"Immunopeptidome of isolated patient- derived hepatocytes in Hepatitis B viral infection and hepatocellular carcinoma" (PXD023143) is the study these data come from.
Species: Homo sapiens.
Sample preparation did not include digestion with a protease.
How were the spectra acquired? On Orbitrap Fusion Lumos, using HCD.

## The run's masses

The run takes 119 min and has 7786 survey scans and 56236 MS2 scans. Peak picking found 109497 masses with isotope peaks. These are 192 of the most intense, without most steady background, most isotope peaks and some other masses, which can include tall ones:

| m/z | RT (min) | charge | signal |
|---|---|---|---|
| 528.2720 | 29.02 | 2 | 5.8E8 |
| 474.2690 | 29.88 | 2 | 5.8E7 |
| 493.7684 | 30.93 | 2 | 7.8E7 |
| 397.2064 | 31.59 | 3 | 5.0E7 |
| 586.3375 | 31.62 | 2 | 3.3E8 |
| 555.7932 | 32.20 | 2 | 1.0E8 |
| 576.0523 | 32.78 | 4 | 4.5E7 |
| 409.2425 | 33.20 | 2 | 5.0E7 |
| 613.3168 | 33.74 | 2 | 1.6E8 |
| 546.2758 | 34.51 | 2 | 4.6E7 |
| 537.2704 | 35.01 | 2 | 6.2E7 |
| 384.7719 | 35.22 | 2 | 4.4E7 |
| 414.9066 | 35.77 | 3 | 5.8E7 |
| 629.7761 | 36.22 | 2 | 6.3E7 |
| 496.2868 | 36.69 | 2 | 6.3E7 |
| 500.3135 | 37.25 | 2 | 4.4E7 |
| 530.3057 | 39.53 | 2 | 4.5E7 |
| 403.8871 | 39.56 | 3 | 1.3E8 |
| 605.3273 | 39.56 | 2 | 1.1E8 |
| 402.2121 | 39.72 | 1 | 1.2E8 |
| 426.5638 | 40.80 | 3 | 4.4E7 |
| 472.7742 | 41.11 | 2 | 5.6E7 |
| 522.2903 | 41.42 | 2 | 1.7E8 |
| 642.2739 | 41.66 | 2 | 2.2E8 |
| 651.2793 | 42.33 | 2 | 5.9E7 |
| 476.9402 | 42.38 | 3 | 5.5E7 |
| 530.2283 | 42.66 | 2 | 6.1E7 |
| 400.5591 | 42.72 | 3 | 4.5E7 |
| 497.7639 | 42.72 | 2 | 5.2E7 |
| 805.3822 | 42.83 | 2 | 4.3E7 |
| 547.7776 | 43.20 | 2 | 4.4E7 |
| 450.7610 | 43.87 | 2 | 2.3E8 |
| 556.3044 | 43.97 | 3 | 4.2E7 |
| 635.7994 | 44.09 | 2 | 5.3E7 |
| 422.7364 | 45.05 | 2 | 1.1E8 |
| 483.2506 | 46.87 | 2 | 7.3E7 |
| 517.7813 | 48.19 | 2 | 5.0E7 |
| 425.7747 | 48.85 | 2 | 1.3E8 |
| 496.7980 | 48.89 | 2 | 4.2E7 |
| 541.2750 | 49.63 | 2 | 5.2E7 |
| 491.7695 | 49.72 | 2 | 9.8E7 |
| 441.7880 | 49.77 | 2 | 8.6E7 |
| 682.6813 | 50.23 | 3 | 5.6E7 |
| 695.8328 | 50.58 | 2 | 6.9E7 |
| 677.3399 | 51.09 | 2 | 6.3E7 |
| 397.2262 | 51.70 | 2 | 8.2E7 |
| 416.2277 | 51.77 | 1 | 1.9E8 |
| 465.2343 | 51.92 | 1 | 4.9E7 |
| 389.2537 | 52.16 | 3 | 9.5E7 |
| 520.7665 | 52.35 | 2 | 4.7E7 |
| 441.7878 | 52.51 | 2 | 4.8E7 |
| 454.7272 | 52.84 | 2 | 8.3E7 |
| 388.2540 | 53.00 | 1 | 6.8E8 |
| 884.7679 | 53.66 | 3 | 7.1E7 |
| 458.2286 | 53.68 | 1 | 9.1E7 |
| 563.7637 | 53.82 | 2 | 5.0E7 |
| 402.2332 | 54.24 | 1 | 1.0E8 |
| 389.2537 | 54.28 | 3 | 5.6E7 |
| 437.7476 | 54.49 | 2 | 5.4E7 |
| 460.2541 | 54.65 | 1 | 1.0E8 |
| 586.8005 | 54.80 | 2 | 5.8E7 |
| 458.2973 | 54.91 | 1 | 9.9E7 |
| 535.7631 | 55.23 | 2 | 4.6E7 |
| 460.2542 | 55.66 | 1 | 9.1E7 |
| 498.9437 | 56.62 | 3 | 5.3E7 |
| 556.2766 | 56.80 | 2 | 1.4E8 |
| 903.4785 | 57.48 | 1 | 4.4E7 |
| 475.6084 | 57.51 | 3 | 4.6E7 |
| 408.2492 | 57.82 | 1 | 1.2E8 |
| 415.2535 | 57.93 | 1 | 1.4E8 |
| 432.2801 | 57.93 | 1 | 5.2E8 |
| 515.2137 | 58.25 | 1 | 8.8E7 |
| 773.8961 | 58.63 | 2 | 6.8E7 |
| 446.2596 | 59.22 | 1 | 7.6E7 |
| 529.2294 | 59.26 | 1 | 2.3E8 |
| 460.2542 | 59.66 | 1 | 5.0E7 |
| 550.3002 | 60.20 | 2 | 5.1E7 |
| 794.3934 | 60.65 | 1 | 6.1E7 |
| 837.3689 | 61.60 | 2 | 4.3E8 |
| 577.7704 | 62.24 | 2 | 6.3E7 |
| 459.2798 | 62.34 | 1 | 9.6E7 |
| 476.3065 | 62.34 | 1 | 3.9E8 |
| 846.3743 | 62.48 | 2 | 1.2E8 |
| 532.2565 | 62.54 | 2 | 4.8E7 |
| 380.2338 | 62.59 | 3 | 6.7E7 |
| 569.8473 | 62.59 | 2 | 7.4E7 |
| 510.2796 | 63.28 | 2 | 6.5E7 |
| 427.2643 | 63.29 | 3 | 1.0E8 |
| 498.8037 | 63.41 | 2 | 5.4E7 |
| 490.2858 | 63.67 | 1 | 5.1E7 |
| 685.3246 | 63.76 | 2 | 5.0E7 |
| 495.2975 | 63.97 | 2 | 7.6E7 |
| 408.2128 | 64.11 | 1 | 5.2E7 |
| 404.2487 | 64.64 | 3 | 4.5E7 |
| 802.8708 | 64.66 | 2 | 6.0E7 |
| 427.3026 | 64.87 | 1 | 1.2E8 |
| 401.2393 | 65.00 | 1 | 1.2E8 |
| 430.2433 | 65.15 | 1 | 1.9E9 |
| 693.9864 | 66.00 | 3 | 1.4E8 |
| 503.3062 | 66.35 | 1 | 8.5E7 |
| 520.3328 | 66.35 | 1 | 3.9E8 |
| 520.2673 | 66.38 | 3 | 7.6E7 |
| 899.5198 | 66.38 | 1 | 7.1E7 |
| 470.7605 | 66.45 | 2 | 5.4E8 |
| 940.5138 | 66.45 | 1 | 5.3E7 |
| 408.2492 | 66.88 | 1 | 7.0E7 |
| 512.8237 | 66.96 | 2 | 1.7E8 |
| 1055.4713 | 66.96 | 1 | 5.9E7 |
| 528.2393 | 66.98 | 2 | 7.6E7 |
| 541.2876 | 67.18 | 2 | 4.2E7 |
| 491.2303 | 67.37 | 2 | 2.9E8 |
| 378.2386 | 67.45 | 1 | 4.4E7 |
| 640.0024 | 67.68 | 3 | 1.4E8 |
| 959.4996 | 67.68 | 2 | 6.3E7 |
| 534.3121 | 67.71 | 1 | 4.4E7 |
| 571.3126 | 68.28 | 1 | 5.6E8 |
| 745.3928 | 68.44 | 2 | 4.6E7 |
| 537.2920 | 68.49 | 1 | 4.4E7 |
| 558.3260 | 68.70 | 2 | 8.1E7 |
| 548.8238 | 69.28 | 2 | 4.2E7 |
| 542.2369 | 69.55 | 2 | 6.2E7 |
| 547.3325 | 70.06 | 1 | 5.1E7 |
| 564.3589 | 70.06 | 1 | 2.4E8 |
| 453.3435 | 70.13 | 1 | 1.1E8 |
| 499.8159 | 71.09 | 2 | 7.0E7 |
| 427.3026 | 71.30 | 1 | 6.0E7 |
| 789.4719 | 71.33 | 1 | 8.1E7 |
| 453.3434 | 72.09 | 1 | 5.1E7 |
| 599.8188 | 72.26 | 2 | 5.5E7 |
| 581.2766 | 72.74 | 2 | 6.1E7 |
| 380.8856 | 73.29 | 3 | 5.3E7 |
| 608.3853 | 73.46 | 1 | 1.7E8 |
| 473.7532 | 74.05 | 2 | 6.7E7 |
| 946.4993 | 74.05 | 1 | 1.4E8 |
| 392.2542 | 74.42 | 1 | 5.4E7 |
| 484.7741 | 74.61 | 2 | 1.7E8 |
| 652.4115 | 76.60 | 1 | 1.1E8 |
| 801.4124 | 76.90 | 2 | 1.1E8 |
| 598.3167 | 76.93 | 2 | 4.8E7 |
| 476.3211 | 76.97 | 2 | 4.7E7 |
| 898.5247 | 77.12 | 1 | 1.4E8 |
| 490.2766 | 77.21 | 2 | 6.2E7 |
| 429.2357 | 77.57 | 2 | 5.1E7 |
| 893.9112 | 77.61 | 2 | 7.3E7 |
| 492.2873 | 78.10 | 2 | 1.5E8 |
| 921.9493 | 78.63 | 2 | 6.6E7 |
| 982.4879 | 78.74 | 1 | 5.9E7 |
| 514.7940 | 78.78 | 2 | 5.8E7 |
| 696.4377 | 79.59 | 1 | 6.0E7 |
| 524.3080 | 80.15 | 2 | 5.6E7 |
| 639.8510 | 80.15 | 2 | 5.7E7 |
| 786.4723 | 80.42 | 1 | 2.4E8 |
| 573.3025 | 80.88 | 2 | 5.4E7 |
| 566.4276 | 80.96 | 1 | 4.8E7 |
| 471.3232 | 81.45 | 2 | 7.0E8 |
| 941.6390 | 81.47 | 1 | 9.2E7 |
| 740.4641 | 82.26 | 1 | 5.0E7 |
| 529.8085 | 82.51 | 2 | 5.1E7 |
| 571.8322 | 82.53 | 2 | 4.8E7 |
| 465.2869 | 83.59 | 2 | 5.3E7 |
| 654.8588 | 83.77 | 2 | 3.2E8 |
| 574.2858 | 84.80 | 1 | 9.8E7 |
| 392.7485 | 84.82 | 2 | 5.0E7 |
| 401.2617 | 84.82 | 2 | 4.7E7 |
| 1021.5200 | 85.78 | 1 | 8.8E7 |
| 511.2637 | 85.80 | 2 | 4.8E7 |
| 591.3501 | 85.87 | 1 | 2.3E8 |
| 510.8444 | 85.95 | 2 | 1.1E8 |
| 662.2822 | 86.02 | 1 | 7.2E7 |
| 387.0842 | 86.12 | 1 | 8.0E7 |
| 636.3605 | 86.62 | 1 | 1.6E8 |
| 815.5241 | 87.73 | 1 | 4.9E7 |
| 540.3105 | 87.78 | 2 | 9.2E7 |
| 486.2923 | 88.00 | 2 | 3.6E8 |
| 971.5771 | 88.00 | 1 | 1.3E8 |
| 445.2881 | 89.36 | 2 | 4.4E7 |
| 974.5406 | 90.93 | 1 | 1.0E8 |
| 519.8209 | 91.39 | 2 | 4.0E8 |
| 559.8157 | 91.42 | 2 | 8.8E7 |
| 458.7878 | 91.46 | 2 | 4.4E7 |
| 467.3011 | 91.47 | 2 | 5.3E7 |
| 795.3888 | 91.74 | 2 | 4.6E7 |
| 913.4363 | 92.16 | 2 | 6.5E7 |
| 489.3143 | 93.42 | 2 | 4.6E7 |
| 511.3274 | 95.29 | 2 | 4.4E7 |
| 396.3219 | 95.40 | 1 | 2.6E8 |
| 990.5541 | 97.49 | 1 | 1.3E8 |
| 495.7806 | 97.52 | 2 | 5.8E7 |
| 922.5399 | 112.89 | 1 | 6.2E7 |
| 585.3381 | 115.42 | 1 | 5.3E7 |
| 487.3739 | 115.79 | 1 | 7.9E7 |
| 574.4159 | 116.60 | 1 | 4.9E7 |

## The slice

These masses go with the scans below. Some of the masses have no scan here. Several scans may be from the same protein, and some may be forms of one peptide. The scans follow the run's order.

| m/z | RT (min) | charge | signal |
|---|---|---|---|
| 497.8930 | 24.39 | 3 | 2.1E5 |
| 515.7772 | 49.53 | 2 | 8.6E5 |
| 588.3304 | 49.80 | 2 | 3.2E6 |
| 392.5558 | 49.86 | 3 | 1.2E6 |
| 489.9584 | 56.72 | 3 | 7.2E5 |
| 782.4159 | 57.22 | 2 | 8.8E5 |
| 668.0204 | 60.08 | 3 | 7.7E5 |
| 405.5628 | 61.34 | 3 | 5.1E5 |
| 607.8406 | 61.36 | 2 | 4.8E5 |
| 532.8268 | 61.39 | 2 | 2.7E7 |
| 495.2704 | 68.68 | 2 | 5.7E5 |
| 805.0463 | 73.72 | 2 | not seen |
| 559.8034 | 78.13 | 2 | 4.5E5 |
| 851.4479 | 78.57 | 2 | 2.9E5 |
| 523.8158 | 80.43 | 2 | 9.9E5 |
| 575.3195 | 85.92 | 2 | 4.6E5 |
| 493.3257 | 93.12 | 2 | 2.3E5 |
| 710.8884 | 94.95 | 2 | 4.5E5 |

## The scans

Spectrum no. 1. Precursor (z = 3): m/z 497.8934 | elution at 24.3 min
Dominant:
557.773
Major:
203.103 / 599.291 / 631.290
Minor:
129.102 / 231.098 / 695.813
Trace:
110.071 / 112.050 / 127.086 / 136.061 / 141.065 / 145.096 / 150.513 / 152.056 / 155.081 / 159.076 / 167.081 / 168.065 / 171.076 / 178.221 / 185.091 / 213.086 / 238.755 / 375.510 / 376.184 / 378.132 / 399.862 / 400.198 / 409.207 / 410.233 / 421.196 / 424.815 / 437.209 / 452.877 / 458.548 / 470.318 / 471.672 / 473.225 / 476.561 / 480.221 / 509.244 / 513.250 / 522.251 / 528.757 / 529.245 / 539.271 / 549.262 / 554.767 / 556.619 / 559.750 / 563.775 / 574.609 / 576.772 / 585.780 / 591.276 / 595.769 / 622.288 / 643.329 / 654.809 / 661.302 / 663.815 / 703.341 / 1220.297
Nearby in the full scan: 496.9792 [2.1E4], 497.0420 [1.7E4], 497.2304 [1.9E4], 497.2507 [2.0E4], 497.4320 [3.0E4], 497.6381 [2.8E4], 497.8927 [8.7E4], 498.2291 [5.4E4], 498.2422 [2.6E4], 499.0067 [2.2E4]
Peptide call: TEM[+15.9949]PAERHYRDA
Assignment confidence: secure
Protein: Short-chain specific acyl-CoA dehydrogenase, mitochondrial (ACADS, P16219)
Labelled peaks: y9++ (557.77) | y10++ (631.29) | y10-CH4SO++ (599.29) | a2 (203.10) | b2 (231.10) | y11++ (695.81) | y11-CH4SO++ (663.82) | precursor-CH4SO+++ (476.56) | y9-NH3++ (549.26) | y10+++ (421.20) | y6-H2O++ (400.20) | y6++ (409.21) | y8++ (509.24) | y10-H2O++ (622.29) | b3 (378.13) | b2-H2O (213.09) | y5 (661.30) | imm(H) (110.07)

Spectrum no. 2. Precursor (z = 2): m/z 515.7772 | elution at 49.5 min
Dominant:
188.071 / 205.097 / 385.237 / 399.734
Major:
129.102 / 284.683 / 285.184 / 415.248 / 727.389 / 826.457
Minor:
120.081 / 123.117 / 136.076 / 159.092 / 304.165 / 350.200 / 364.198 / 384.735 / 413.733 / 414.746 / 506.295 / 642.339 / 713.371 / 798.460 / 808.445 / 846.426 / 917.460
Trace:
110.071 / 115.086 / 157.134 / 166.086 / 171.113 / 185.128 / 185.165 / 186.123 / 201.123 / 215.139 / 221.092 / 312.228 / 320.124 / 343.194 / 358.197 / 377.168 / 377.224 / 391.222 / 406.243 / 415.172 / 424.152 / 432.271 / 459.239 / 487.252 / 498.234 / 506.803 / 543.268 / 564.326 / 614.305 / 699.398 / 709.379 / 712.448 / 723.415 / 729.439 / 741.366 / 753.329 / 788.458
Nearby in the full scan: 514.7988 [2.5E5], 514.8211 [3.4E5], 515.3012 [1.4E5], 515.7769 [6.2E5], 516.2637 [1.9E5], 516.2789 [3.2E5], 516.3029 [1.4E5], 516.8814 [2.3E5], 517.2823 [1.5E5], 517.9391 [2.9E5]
Peptide call: LAKHGGYVW
Assignment confidence: secure
Protein: Endothelial PAS domain-containing protein 1 (EPAS1, Q99814)
Labelled peaks: y1 (205.10) | b8 (826.46) | b7 (727.39) | a8 (798.46) | b8++ (413.73) | imm(W) (159.09) | imm(Y) (136.08) | b7++ (364.20) | y2 (304.17) | b8-H2O (808.45) | y7 (846.43) | y8 (917.46) | a2 (157.13) | b2 (185.13) | imm(H) (110.07) | a7 (699.40) | int HGGY (415.17) | b4-H2O (432.27) | y8++ (459.24) | b6 (564.33) | b7-H2O (709.38)

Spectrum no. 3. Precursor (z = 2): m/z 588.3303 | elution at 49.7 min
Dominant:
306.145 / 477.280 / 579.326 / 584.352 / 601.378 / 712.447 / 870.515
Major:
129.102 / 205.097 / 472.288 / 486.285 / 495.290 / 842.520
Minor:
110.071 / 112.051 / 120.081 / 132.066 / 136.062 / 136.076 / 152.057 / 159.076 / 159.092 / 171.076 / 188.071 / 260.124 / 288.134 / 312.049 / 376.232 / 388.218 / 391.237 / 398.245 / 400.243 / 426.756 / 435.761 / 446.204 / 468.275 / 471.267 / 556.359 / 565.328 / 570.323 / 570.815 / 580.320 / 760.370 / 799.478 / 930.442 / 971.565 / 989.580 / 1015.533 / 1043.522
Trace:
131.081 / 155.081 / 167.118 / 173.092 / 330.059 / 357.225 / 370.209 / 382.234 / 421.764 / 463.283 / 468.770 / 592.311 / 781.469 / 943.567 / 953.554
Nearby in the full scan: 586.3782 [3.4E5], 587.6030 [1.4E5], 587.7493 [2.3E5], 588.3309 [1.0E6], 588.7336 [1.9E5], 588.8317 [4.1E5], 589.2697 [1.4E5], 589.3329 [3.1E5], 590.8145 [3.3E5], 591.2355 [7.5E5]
Peptide call: RTVNLKSATW
Assignment confidence: secure
Protein: Endothelial PAS domain-containing protein 1 (EPAS1, Q99814)
Labelled peaks: b6 (712.45) | b5 (584.35) | y2 (306.15) | b9-H2O++ (477.28) | precursor-H2O++ (579.33) | b8 (870.52) | y1 (205.10) | a8 (842.52) | b9++ (486.29) | a5 (556.36) | b7-H2O++ (391.24) | b8++ (435.76) | b7 (799.48) | b7++ (400.24) | b4 (471.27) | b9 (971.57) | int SA (159.08) | b8-H2O++ (426.76) | int SAT (260.12) | imm(W) (159.09) | y4-H2O (446.20) | y2-H2O (288.13) | int KSAT (388.22) | y5 (592.31) | int SA-CO (131.08) | b3 (357.23) | b9-H2O (953.55) | b7-H2O (781.47) | int AT (173.09) | a9 (943.57) | int AT-H2O (155.08)

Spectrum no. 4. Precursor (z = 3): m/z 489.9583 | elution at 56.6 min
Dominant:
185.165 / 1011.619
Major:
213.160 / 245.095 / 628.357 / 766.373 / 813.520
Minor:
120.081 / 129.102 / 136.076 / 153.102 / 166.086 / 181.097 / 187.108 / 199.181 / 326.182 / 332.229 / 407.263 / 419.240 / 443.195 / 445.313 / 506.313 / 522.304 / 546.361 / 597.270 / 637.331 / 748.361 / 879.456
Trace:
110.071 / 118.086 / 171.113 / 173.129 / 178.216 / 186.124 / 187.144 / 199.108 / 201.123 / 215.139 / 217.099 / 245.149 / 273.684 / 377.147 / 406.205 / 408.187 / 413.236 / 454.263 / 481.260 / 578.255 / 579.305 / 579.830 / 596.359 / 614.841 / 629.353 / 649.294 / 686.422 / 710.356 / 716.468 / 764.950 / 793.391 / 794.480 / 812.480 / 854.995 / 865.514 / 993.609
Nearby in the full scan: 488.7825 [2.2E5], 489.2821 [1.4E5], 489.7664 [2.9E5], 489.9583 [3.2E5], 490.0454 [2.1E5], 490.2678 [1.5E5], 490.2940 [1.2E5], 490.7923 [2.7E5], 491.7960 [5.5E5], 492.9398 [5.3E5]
Peptide call: LVPM[+15.9949]PTPGLTLGKK
Assignment confidence: secure
Protein: Short-chain specific acyl-CoA dehydrogenase, mitochondrial (ACADS, P16219)
Labelled peaks: a2 (185.17) | y10 (1011.62) | int PM[+15.9949] (245.10) | y12++ (628.36) | b2 (213.16) | y8 (813.52) | int PM[+15.9949]PTPG (597.27) | y5 (546.36) | y1-H2O (129.10) | y12+++ (419.24) | int PM[+15.9949]PT (443.20) | y4 (445.31) | y3 (332.23) | y8++ (407.26) | int PT-H2O (181.10) | y10++ (506.31) | y12-CH4SO++ (596.36) | y7 (716.47) | y10-H2O (993.61) | y5++ (273.68) | int GK (186.12) | int GL (171.11) | int LT (215.14) | int PT (199.11) | int PM[+15.9949]-CO (217.10) | int LT-CO (187.14) | y11++ (579.83)

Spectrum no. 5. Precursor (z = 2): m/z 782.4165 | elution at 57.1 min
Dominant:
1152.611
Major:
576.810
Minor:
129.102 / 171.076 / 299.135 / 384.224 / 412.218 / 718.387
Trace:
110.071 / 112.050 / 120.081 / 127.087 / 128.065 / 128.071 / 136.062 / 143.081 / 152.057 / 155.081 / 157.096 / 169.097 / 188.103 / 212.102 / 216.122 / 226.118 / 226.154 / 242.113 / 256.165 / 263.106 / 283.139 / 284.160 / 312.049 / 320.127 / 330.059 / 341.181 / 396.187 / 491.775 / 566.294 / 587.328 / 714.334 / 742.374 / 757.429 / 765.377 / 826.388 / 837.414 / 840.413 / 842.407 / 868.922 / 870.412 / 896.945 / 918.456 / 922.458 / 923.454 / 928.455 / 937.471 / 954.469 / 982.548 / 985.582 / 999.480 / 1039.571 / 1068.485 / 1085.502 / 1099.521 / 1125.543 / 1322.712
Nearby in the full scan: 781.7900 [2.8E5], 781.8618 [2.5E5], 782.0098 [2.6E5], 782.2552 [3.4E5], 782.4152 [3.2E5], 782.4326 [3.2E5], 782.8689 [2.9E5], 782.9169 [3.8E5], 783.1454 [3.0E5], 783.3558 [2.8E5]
Peptide call: no confident match

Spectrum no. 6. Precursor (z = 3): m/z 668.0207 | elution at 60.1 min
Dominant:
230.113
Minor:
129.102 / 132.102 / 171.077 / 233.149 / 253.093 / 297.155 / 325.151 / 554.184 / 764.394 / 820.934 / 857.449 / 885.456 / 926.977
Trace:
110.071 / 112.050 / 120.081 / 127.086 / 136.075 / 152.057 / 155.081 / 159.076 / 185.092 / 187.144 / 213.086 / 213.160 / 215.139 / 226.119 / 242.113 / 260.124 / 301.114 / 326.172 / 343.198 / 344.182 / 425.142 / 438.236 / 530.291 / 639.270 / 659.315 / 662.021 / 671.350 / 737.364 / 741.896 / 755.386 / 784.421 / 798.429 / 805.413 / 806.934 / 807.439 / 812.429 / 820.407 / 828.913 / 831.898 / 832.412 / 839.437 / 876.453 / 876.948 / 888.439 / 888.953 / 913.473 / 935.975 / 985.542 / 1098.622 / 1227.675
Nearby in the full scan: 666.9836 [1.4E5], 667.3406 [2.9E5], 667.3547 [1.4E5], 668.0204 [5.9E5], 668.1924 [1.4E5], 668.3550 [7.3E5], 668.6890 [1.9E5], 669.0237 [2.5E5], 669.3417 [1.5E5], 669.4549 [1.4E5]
Peptide call: TGTADGRVVKLENGEIETI
Assignment confidence: secure
Protein: Adipocyte plasma membrane-associated protein (APMAP, Q9HDC9)
Labelled peaks: int GTA (230.11) | y2 (233.15) | b9 (857.45) | b17++ (885.46) | y1 (132.10) | b15++ (764.39) | b16++ (820.93) | b18-H2O++ (926.98) | b15-H2O++ (755.39) | b17-NH3++ (876.95) | y2-H2O (215.14) | b16-NH3++ (812.43) | b18++ (935.98) | b12 (1227.68) | precursor-H2O+++ (662.02) | b2 (159.08) | b7 (659.32) | b11 (1098.62) | b10 (985.54) | b3-H2O (242.11) | int ENG (301.11) | b17-H2O++ (876.45) | y3-H2O (344.18) | b9-H2O (839.44) | b3 (260.12)

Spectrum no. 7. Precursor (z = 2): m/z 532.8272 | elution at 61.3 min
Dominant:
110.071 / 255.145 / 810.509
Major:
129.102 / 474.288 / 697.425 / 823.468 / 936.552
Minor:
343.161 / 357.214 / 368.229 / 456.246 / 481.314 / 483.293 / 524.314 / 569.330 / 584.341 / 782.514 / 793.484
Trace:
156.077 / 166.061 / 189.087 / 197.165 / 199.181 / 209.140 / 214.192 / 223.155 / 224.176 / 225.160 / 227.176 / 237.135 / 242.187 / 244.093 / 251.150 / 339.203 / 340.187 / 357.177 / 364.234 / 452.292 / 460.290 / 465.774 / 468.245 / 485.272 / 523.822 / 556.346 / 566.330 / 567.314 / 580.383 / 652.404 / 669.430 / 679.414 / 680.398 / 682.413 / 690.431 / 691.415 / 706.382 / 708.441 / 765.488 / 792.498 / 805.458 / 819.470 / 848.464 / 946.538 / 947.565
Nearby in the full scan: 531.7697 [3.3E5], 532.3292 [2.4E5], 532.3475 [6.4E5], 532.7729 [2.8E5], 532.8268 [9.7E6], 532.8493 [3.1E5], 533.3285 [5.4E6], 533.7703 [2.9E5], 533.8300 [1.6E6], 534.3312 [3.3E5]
Peptide call: KLDQVIIHV
Assignment confidence: secure
Protein: N-acetylneuraminate lyase (NPL, Q9BXD5)
Labelled peaks: b7 (810.51) | y2 (255.15) | imm(H) (110.07) | y7 (823.47) | b6 (697.43) | b8++ (474.29) | y8 (936.55) | y3 (368.23) | precursor-NH3++ (524.31) | int LDQV (456.25) | b5 (584.34) | a7 (782.51) | y4 (481.31) | b3 (357.21) | b7-NH3 (793.48) | int DQV (343.16) | y6 (708.44) | b6-NH3 (680.40) | int IH (251.15) | b2 (242.19) | y5 (580.38) | b5-NH3 (567.31) | a6 (669.43) | y2-H2O (237.14) | y6-NH3 (691.42) | int II-CO (199.18) | a5 (556.35) | b8-NH3++ (465.77) | precursor-H2O++ (523.82) | b8 (947.57) | int LDQ (357.18) | int DQ (244.09) | b2-NH3 (225.16) | b4-NH3 (468.25) | b2-H2O (224.18) | b7-H2O (792.50) | int II (227.18) | b4 (485.27) | b3-H2O (339.20) | int IIH (364.23) | b3-NH3 (340.19) | y7-H2O (805.46) | int IH-CO (223.16) | b6-H2O (679.41) | b5-H2O (566.33) | a2 (214.19)

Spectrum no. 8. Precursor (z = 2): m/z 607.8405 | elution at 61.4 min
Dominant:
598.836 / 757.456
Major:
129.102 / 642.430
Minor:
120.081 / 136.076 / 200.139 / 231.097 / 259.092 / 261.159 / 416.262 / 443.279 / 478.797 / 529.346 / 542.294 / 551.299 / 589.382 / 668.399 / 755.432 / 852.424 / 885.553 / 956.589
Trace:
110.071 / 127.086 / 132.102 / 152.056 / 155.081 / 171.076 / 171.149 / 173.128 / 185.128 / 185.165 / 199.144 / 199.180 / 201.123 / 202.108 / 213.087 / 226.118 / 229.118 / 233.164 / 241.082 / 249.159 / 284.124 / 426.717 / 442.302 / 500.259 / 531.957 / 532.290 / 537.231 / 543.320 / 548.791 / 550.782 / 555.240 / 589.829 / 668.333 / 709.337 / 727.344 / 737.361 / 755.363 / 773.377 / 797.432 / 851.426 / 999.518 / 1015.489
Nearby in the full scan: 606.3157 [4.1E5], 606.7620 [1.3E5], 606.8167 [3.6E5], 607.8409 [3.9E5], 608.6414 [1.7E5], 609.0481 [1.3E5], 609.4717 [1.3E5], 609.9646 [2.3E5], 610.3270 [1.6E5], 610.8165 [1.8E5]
Peptide call: EEAKDLIQRL
Assignment confidence: secure
Protein: Serine/threonine-protein kinase MRCK beta (CDC42BPB, Q9Y5S2)
Labelled peaks: precursor-H2O++ (598.84) | y6 (757.46) | y5 (642.43) | y8++ (478.80) | y8 (956.59) | y4 (529.35) | a2 (231.10) | y7 (885.55) | b9++ (542.29) | y7++ (443.28) | int AK (200.14) | b2 (259.09) | y3 (416.26) | b5-H2O (555.24) | int DL-CO (201.12) | b2-H2O (241.08) | int DL (229.12) | y1 (132.10) | y9++ (543.32)

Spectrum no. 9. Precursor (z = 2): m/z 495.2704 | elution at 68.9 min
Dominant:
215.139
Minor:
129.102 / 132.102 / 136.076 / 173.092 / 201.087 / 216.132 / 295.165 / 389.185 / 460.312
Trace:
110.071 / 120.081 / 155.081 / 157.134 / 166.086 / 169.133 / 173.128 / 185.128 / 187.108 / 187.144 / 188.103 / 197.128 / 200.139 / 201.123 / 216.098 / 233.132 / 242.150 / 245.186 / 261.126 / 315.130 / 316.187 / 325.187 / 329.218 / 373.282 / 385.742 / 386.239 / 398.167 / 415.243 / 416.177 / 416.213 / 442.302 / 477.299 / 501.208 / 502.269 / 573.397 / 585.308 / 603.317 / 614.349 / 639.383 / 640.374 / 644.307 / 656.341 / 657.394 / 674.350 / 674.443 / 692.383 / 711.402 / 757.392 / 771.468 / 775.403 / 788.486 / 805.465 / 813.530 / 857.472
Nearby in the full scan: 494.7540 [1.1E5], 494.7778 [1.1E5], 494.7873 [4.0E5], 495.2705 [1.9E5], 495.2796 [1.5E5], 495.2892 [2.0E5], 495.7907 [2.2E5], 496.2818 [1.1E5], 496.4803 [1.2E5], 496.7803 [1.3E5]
Peptide call: M[+15.9949]IQLTATPV
Assignment confidence: secure
Protein: Bile acid-CoA:amino acid N-acyltransferase (BAAT, Q14032)
Labelled peaks: y2 (215.14) | b3 (389.19) | a2 (233.13) | b4 (502.27) | b6-H2O (656.34) | b2 (261.13) | b5-H2O (585.31) | b3-CH4SO (325.19) | y2-H2O (197.13) | b7 (775.40) | b6 (674.35) | b5 (603.32) | b7-H2O (757.39) | y3 (316.19) | y7-H2O (711.40)
Probable second peptide in the scan: AENTLSKLL (2+, m/z 494.79): y1 (132.10) | b2 (201.09) | y2 (245.19) | b3 (315.13) | y3 (373.28) | b4 (416.18) | y4 (460.31) | y5 (573.40) | y6 (674.44) | y7 (788.49) | b8 (857.47)

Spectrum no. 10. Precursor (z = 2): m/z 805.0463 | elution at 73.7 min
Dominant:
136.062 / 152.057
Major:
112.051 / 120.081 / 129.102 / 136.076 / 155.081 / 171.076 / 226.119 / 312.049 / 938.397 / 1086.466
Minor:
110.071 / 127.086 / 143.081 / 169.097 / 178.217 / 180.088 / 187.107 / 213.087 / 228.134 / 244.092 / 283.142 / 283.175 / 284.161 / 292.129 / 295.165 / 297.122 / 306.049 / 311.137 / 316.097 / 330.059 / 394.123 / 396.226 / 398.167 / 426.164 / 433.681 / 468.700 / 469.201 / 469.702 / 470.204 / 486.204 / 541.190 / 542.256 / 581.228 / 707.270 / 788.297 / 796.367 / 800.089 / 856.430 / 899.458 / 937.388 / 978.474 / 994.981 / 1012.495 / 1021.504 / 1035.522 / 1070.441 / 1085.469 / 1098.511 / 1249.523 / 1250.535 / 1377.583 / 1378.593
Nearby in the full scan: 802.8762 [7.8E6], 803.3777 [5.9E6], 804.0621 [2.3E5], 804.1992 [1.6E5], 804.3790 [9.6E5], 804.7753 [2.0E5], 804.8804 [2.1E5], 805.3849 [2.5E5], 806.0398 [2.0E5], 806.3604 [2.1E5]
Peptide call: no peptide assigned

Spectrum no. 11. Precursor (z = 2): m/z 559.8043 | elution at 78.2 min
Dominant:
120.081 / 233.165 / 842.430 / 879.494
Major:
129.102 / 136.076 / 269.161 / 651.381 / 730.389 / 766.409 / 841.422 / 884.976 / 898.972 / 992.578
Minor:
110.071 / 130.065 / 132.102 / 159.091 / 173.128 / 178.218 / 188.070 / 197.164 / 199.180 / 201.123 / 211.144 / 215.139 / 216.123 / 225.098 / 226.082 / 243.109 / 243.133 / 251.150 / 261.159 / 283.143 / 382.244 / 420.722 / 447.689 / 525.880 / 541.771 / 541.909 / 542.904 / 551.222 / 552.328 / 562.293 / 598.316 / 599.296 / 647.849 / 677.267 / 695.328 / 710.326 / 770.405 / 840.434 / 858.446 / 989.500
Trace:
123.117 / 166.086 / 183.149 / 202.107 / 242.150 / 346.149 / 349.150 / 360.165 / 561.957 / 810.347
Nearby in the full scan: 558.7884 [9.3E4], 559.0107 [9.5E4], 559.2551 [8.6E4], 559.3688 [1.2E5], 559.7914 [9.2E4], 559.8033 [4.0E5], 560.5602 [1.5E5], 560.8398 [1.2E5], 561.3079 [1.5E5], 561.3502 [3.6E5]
Peptide call: FLQGYQLHL
Assignment confidence: secure
Protein: Phospholipid-transporting ATPase ABCA1 (ABCA1, O95477)
Labelled peaks: imm(F) (120.08) | a2 (233.17) | y7-NH3 (841.42) | y6 (730.39) | y2 (269.16) | imm(Y) (136.08) | y7 (858.45) | imm(H) (110.07) | b2 (261.16) | y2-H2O (251.15) | y1 (132.10) | y3 (382.24) | int QGY (349.15)

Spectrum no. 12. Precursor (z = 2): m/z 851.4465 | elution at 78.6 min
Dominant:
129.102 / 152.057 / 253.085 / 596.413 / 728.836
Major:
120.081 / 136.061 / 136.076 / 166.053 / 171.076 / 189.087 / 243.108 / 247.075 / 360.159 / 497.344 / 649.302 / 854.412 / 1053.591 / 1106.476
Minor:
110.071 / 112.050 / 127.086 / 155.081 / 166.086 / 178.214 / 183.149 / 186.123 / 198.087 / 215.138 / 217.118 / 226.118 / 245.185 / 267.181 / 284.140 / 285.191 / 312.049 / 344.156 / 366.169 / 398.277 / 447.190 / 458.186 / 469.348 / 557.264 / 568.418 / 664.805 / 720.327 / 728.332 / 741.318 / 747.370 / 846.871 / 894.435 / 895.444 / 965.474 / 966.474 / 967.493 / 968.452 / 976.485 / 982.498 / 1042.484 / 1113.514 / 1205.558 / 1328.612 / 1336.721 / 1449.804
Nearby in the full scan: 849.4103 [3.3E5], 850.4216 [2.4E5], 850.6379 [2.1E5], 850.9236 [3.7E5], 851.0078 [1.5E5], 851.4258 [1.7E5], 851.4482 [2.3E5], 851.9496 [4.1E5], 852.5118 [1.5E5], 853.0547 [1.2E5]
Peptide call: GKVLVVPTDGSPWLSM[+15.9949]
Assignment confidence: secure
Protein: UDP-glucuronosyltransferase 1A4 (UGT1A4, P22310)
Labelled peaks: y2 (253.09) | b6 (596.41) | y5 (649.30) | b5 (497.34) | y10 (1106.48) | y1 (166.05) | y2-CH4SO (189.09) | b11 (1053.59) | y3 (366.17) | b14 (1449.80) | b13 (1336.72) | a6 (568.42) | b3 (285.19) | int PTDGS (458.19) | b2 (186.12) | y10-CH4SO (1042.48) | b4 (398.28) | y11 (1205.56) | a5 (469.35) | b3-H2O (267.18)

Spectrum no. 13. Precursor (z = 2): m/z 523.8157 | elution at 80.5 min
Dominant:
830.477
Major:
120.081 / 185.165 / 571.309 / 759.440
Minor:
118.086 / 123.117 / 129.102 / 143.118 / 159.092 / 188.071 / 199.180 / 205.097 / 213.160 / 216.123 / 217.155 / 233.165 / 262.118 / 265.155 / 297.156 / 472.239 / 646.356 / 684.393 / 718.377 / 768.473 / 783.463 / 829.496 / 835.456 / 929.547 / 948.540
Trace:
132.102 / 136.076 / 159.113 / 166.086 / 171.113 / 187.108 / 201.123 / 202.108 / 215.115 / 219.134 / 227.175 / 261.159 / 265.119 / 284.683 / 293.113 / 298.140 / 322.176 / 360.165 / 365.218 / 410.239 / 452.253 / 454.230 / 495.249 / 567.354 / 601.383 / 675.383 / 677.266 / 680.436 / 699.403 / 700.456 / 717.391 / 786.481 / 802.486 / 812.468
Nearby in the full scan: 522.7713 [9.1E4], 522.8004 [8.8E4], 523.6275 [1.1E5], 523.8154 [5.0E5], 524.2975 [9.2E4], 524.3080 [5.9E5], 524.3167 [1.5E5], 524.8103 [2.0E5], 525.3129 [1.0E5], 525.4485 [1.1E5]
Peptide call: KALEGFIAVV
Assignment confidence: probable
Protein: Endothelial PAS domain-containing protein 1 (EPAS1, Q99814)
Labelled peaks: b8 (830.48) | b7 (759.44) | imm(F) (120.08) | y1 (118.09) | b6 (646.36) | b9 (929.55) | y2 (217.16) | a8 (802.49) | b8-H2O (812.47)
Probable second peptide in the scan: VLDDKLVFV (2+, m/z 524.31): b2 (213.16) | y2 (265.16) | b5 (571.31) | b6 (684.39) | b7 (783.46) | y7 (835.46) | y8 (948.54)

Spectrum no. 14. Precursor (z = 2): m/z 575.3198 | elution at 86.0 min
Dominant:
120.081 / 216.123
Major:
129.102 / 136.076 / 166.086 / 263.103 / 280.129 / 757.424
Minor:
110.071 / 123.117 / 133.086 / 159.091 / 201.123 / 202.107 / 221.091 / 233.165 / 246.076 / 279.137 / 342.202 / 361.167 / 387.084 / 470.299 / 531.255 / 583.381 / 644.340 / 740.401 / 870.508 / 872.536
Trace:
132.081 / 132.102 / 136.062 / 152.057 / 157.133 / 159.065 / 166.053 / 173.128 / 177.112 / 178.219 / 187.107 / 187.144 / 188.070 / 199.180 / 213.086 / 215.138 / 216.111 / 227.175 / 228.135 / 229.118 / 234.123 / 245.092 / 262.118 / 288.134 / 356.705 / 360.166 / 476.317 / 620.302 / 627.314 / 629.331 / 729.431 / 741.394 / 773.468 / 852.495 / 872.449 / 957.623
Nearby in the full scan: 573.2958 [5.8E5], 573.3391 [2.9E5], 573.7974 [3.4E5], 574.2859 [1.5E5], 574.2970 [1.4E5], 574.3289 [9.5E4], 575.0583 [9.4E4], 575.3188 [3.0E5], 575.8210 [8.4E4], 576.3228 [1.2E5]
Peptide call: WTKDILINF
Assignment confidence: secure
Protein: N-acetylneuraminate lyase (NPL, Q9BXD5)
Labelled peaks: imm(F) (120.08) | b6 (757.42) | y2-NH3 (263.10) | y2 (280.13) | y1 (166.09) | imm(W) (159.09) | b7 (870.51) | b5 (644.34) | b6-NH3 (740.40) | b4 (531.26) | int DIL (342.20) | int KDIL (470.30) | a6 (729.43) | y2-H2O (262.12) | b2 (288.13) | b5-NH3 (627.31) | b7-H2O (852.50)

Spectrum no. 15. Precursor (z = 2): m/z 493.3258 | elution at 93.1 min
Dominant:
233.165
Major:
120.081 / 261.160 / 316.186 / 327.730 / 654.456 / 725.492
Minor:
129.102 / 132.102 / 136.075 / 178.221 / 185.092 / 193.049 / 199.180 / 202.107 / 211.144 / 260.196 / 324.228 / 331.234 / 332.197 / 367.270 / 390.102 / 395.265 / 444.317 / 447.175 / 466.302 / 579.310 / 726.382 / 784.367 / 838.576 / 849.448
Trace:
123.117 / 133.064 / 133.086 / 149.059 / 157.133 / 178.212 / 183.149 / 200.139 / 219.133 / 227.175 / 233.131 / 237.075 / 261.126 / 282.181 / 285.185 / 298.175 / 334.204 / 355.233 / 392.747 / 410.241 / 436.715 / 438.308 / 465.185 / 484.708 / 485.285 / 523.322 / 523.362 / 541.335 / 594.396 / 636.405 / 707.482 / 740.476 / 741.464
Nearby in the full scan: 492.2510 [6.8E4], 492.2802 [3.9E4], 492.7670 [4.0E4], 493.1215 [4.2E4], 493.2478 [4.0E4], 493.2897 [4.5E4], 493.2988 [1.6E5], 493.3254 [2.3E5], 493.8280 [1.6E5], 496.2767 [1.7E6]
Peptide call: FLAPLLAKL
Assignment confidence: secure
Protein: Sodium-dependent glucose transporter 1 (MFSD4B, Q5TF39)
Labelled peaks: a2 (233.17) | y7 (725.49) | imm(F) (120.08) | b2 (261.16) | y6 (654.46) | y6++ (327.73) | int LAPL (395.27) | y1 (132.10) | int LL-CO (199.18) | y8 (838.58) | int PLL (324.23) | y4 (444.32) | y2 (260.20) | b3 (332.20) | y3 (331.23) | int PL (211.14) | int LAP (282.18) | int AK (200.14) | int PLLAK (523.36) | int PL-CO (183.15) | int LL (227.18)

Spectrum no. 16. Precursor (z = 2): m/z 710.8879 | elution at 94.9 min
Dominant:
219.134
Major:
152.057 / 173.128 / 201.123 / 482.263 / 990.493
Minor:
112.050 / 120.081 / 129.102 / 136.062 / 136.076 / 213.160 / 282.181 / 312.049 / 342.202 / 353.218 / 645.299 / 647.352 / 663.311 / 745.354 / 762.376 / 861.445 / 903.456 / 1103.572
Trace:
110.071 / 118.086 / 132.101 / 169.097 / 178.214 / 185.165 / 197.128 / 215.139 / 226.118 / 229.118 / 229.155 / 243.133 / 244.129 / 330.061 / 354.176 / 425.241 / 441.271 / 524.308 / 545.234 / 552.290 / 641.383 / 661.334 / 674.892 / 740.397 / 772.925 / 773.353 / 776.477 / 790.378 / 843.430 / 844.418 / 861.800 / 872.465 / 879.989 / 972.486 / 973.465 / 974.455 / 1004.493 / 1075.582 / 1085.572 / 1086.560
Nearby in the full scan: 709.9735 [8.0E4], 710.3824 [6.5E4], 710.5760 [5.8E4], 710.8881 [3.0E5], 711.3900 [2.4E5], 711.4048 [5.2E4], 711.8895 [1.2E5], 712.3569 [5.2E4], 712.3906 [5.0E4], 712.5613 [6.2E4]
Peptide call: SLYGGNAVVELVTV
Assignment confidence: secure
Protein: Renin receptor (ATP6AP2, O75787)
Labelled peaks: y2 (219.13) | a2 (173.13) | b2 (201.12) | b10 (990.49) | imm(Y) (136.08) | b7-H2O (645.30) | b8-NH3 (745.35) | b7 (663.31) | b11 (1103.57) | b8 (762.38) | b9 (861.45) | int VEL (342.20) | int LV (213.16) | b9-NH3 (844.42) | int LV-CO (185.17) | b10-NH3 (973.47) | y1 (118.09) | int VE (229.12) | int EL (243.13) | b10-H2O (972.49) | b9-H2O (843.43) | b11-H2O (1085.57) | a11 (1075.58) | y6-H2O (641.38) | int VVEL (441.27) | int EL-CO (215.14)

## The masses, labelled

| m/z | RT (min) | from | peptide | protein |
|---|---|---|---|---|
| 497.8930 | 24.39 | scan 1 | TEM[+15.9949]PAERHYRDA | ACADS |
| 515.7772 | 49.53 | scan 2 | LAKHGGYVW | EPAS1 |
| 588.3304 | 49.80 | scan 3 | RTVNLKSATW | EPAS1 |
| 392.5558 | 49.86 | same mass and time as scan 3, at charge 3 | RTVNLKSATW | EPAS1 |
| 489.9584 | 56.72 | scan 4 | LVPM[+15.9949]PTPGLTLGKK | ACADS |
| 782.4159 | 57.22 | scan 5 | unknown | - |
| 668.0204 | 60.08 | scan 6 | TGTADGRVVKLENGEIETI | APMAP |
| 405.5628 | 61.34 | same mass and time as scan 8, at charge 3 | EEAKDLIQRL | CDC42BPB |
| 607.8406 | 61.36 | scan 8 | EEAKDLIQRL | CDC42BPB |
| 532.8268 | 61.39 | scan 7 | KLDQVIIHV | NPL |
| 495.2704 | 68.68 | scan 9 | M[+15.9949]IQLTATPV | BAAT |
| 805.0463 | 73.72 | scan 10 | unknown | - |
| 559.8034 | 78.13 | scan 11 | FLQGYQLHL | ABCA1 |
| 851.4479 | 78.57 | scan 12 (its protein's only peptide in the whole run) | GKVLVVPTDGSPWLSM[+15.9949] | UGT1A4 (rests on one peptide) |
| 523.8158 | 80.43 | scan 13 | KALEGFIAVV | EPAS1 |
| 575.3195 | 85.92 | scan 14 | WTKDILINF | NPL |
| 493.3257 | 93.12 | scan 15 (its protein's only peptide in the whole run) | FLAPLLAKL | MFSD4B (rests on one peptide) |
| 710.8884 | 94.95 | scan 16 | SLYGGNAVVELVTV | ATP6AP2 |

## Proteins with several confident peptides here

- Scans 1 and 4: 2 peptides of Short-chain specific acyl-CoA dehydrogenase, mitochondrial (ACADS, P16219). These scans cover residues 214-227 and 374-385 of its 412 residues.
- Scans 2, 3 and 13: 3 peptides of Endothelial PAS domain-containing protein 1 (EPAS1, Q99814). These scans cover residues 93-102, 181-190 and 310-318 of its 870 residues.
- Scans 7 and 14: 2 peptides of N-acetylneuraminate lyase (NPL, Q9BXD5). These scans cover residues 77-85 and 119-127 of its 320 residues.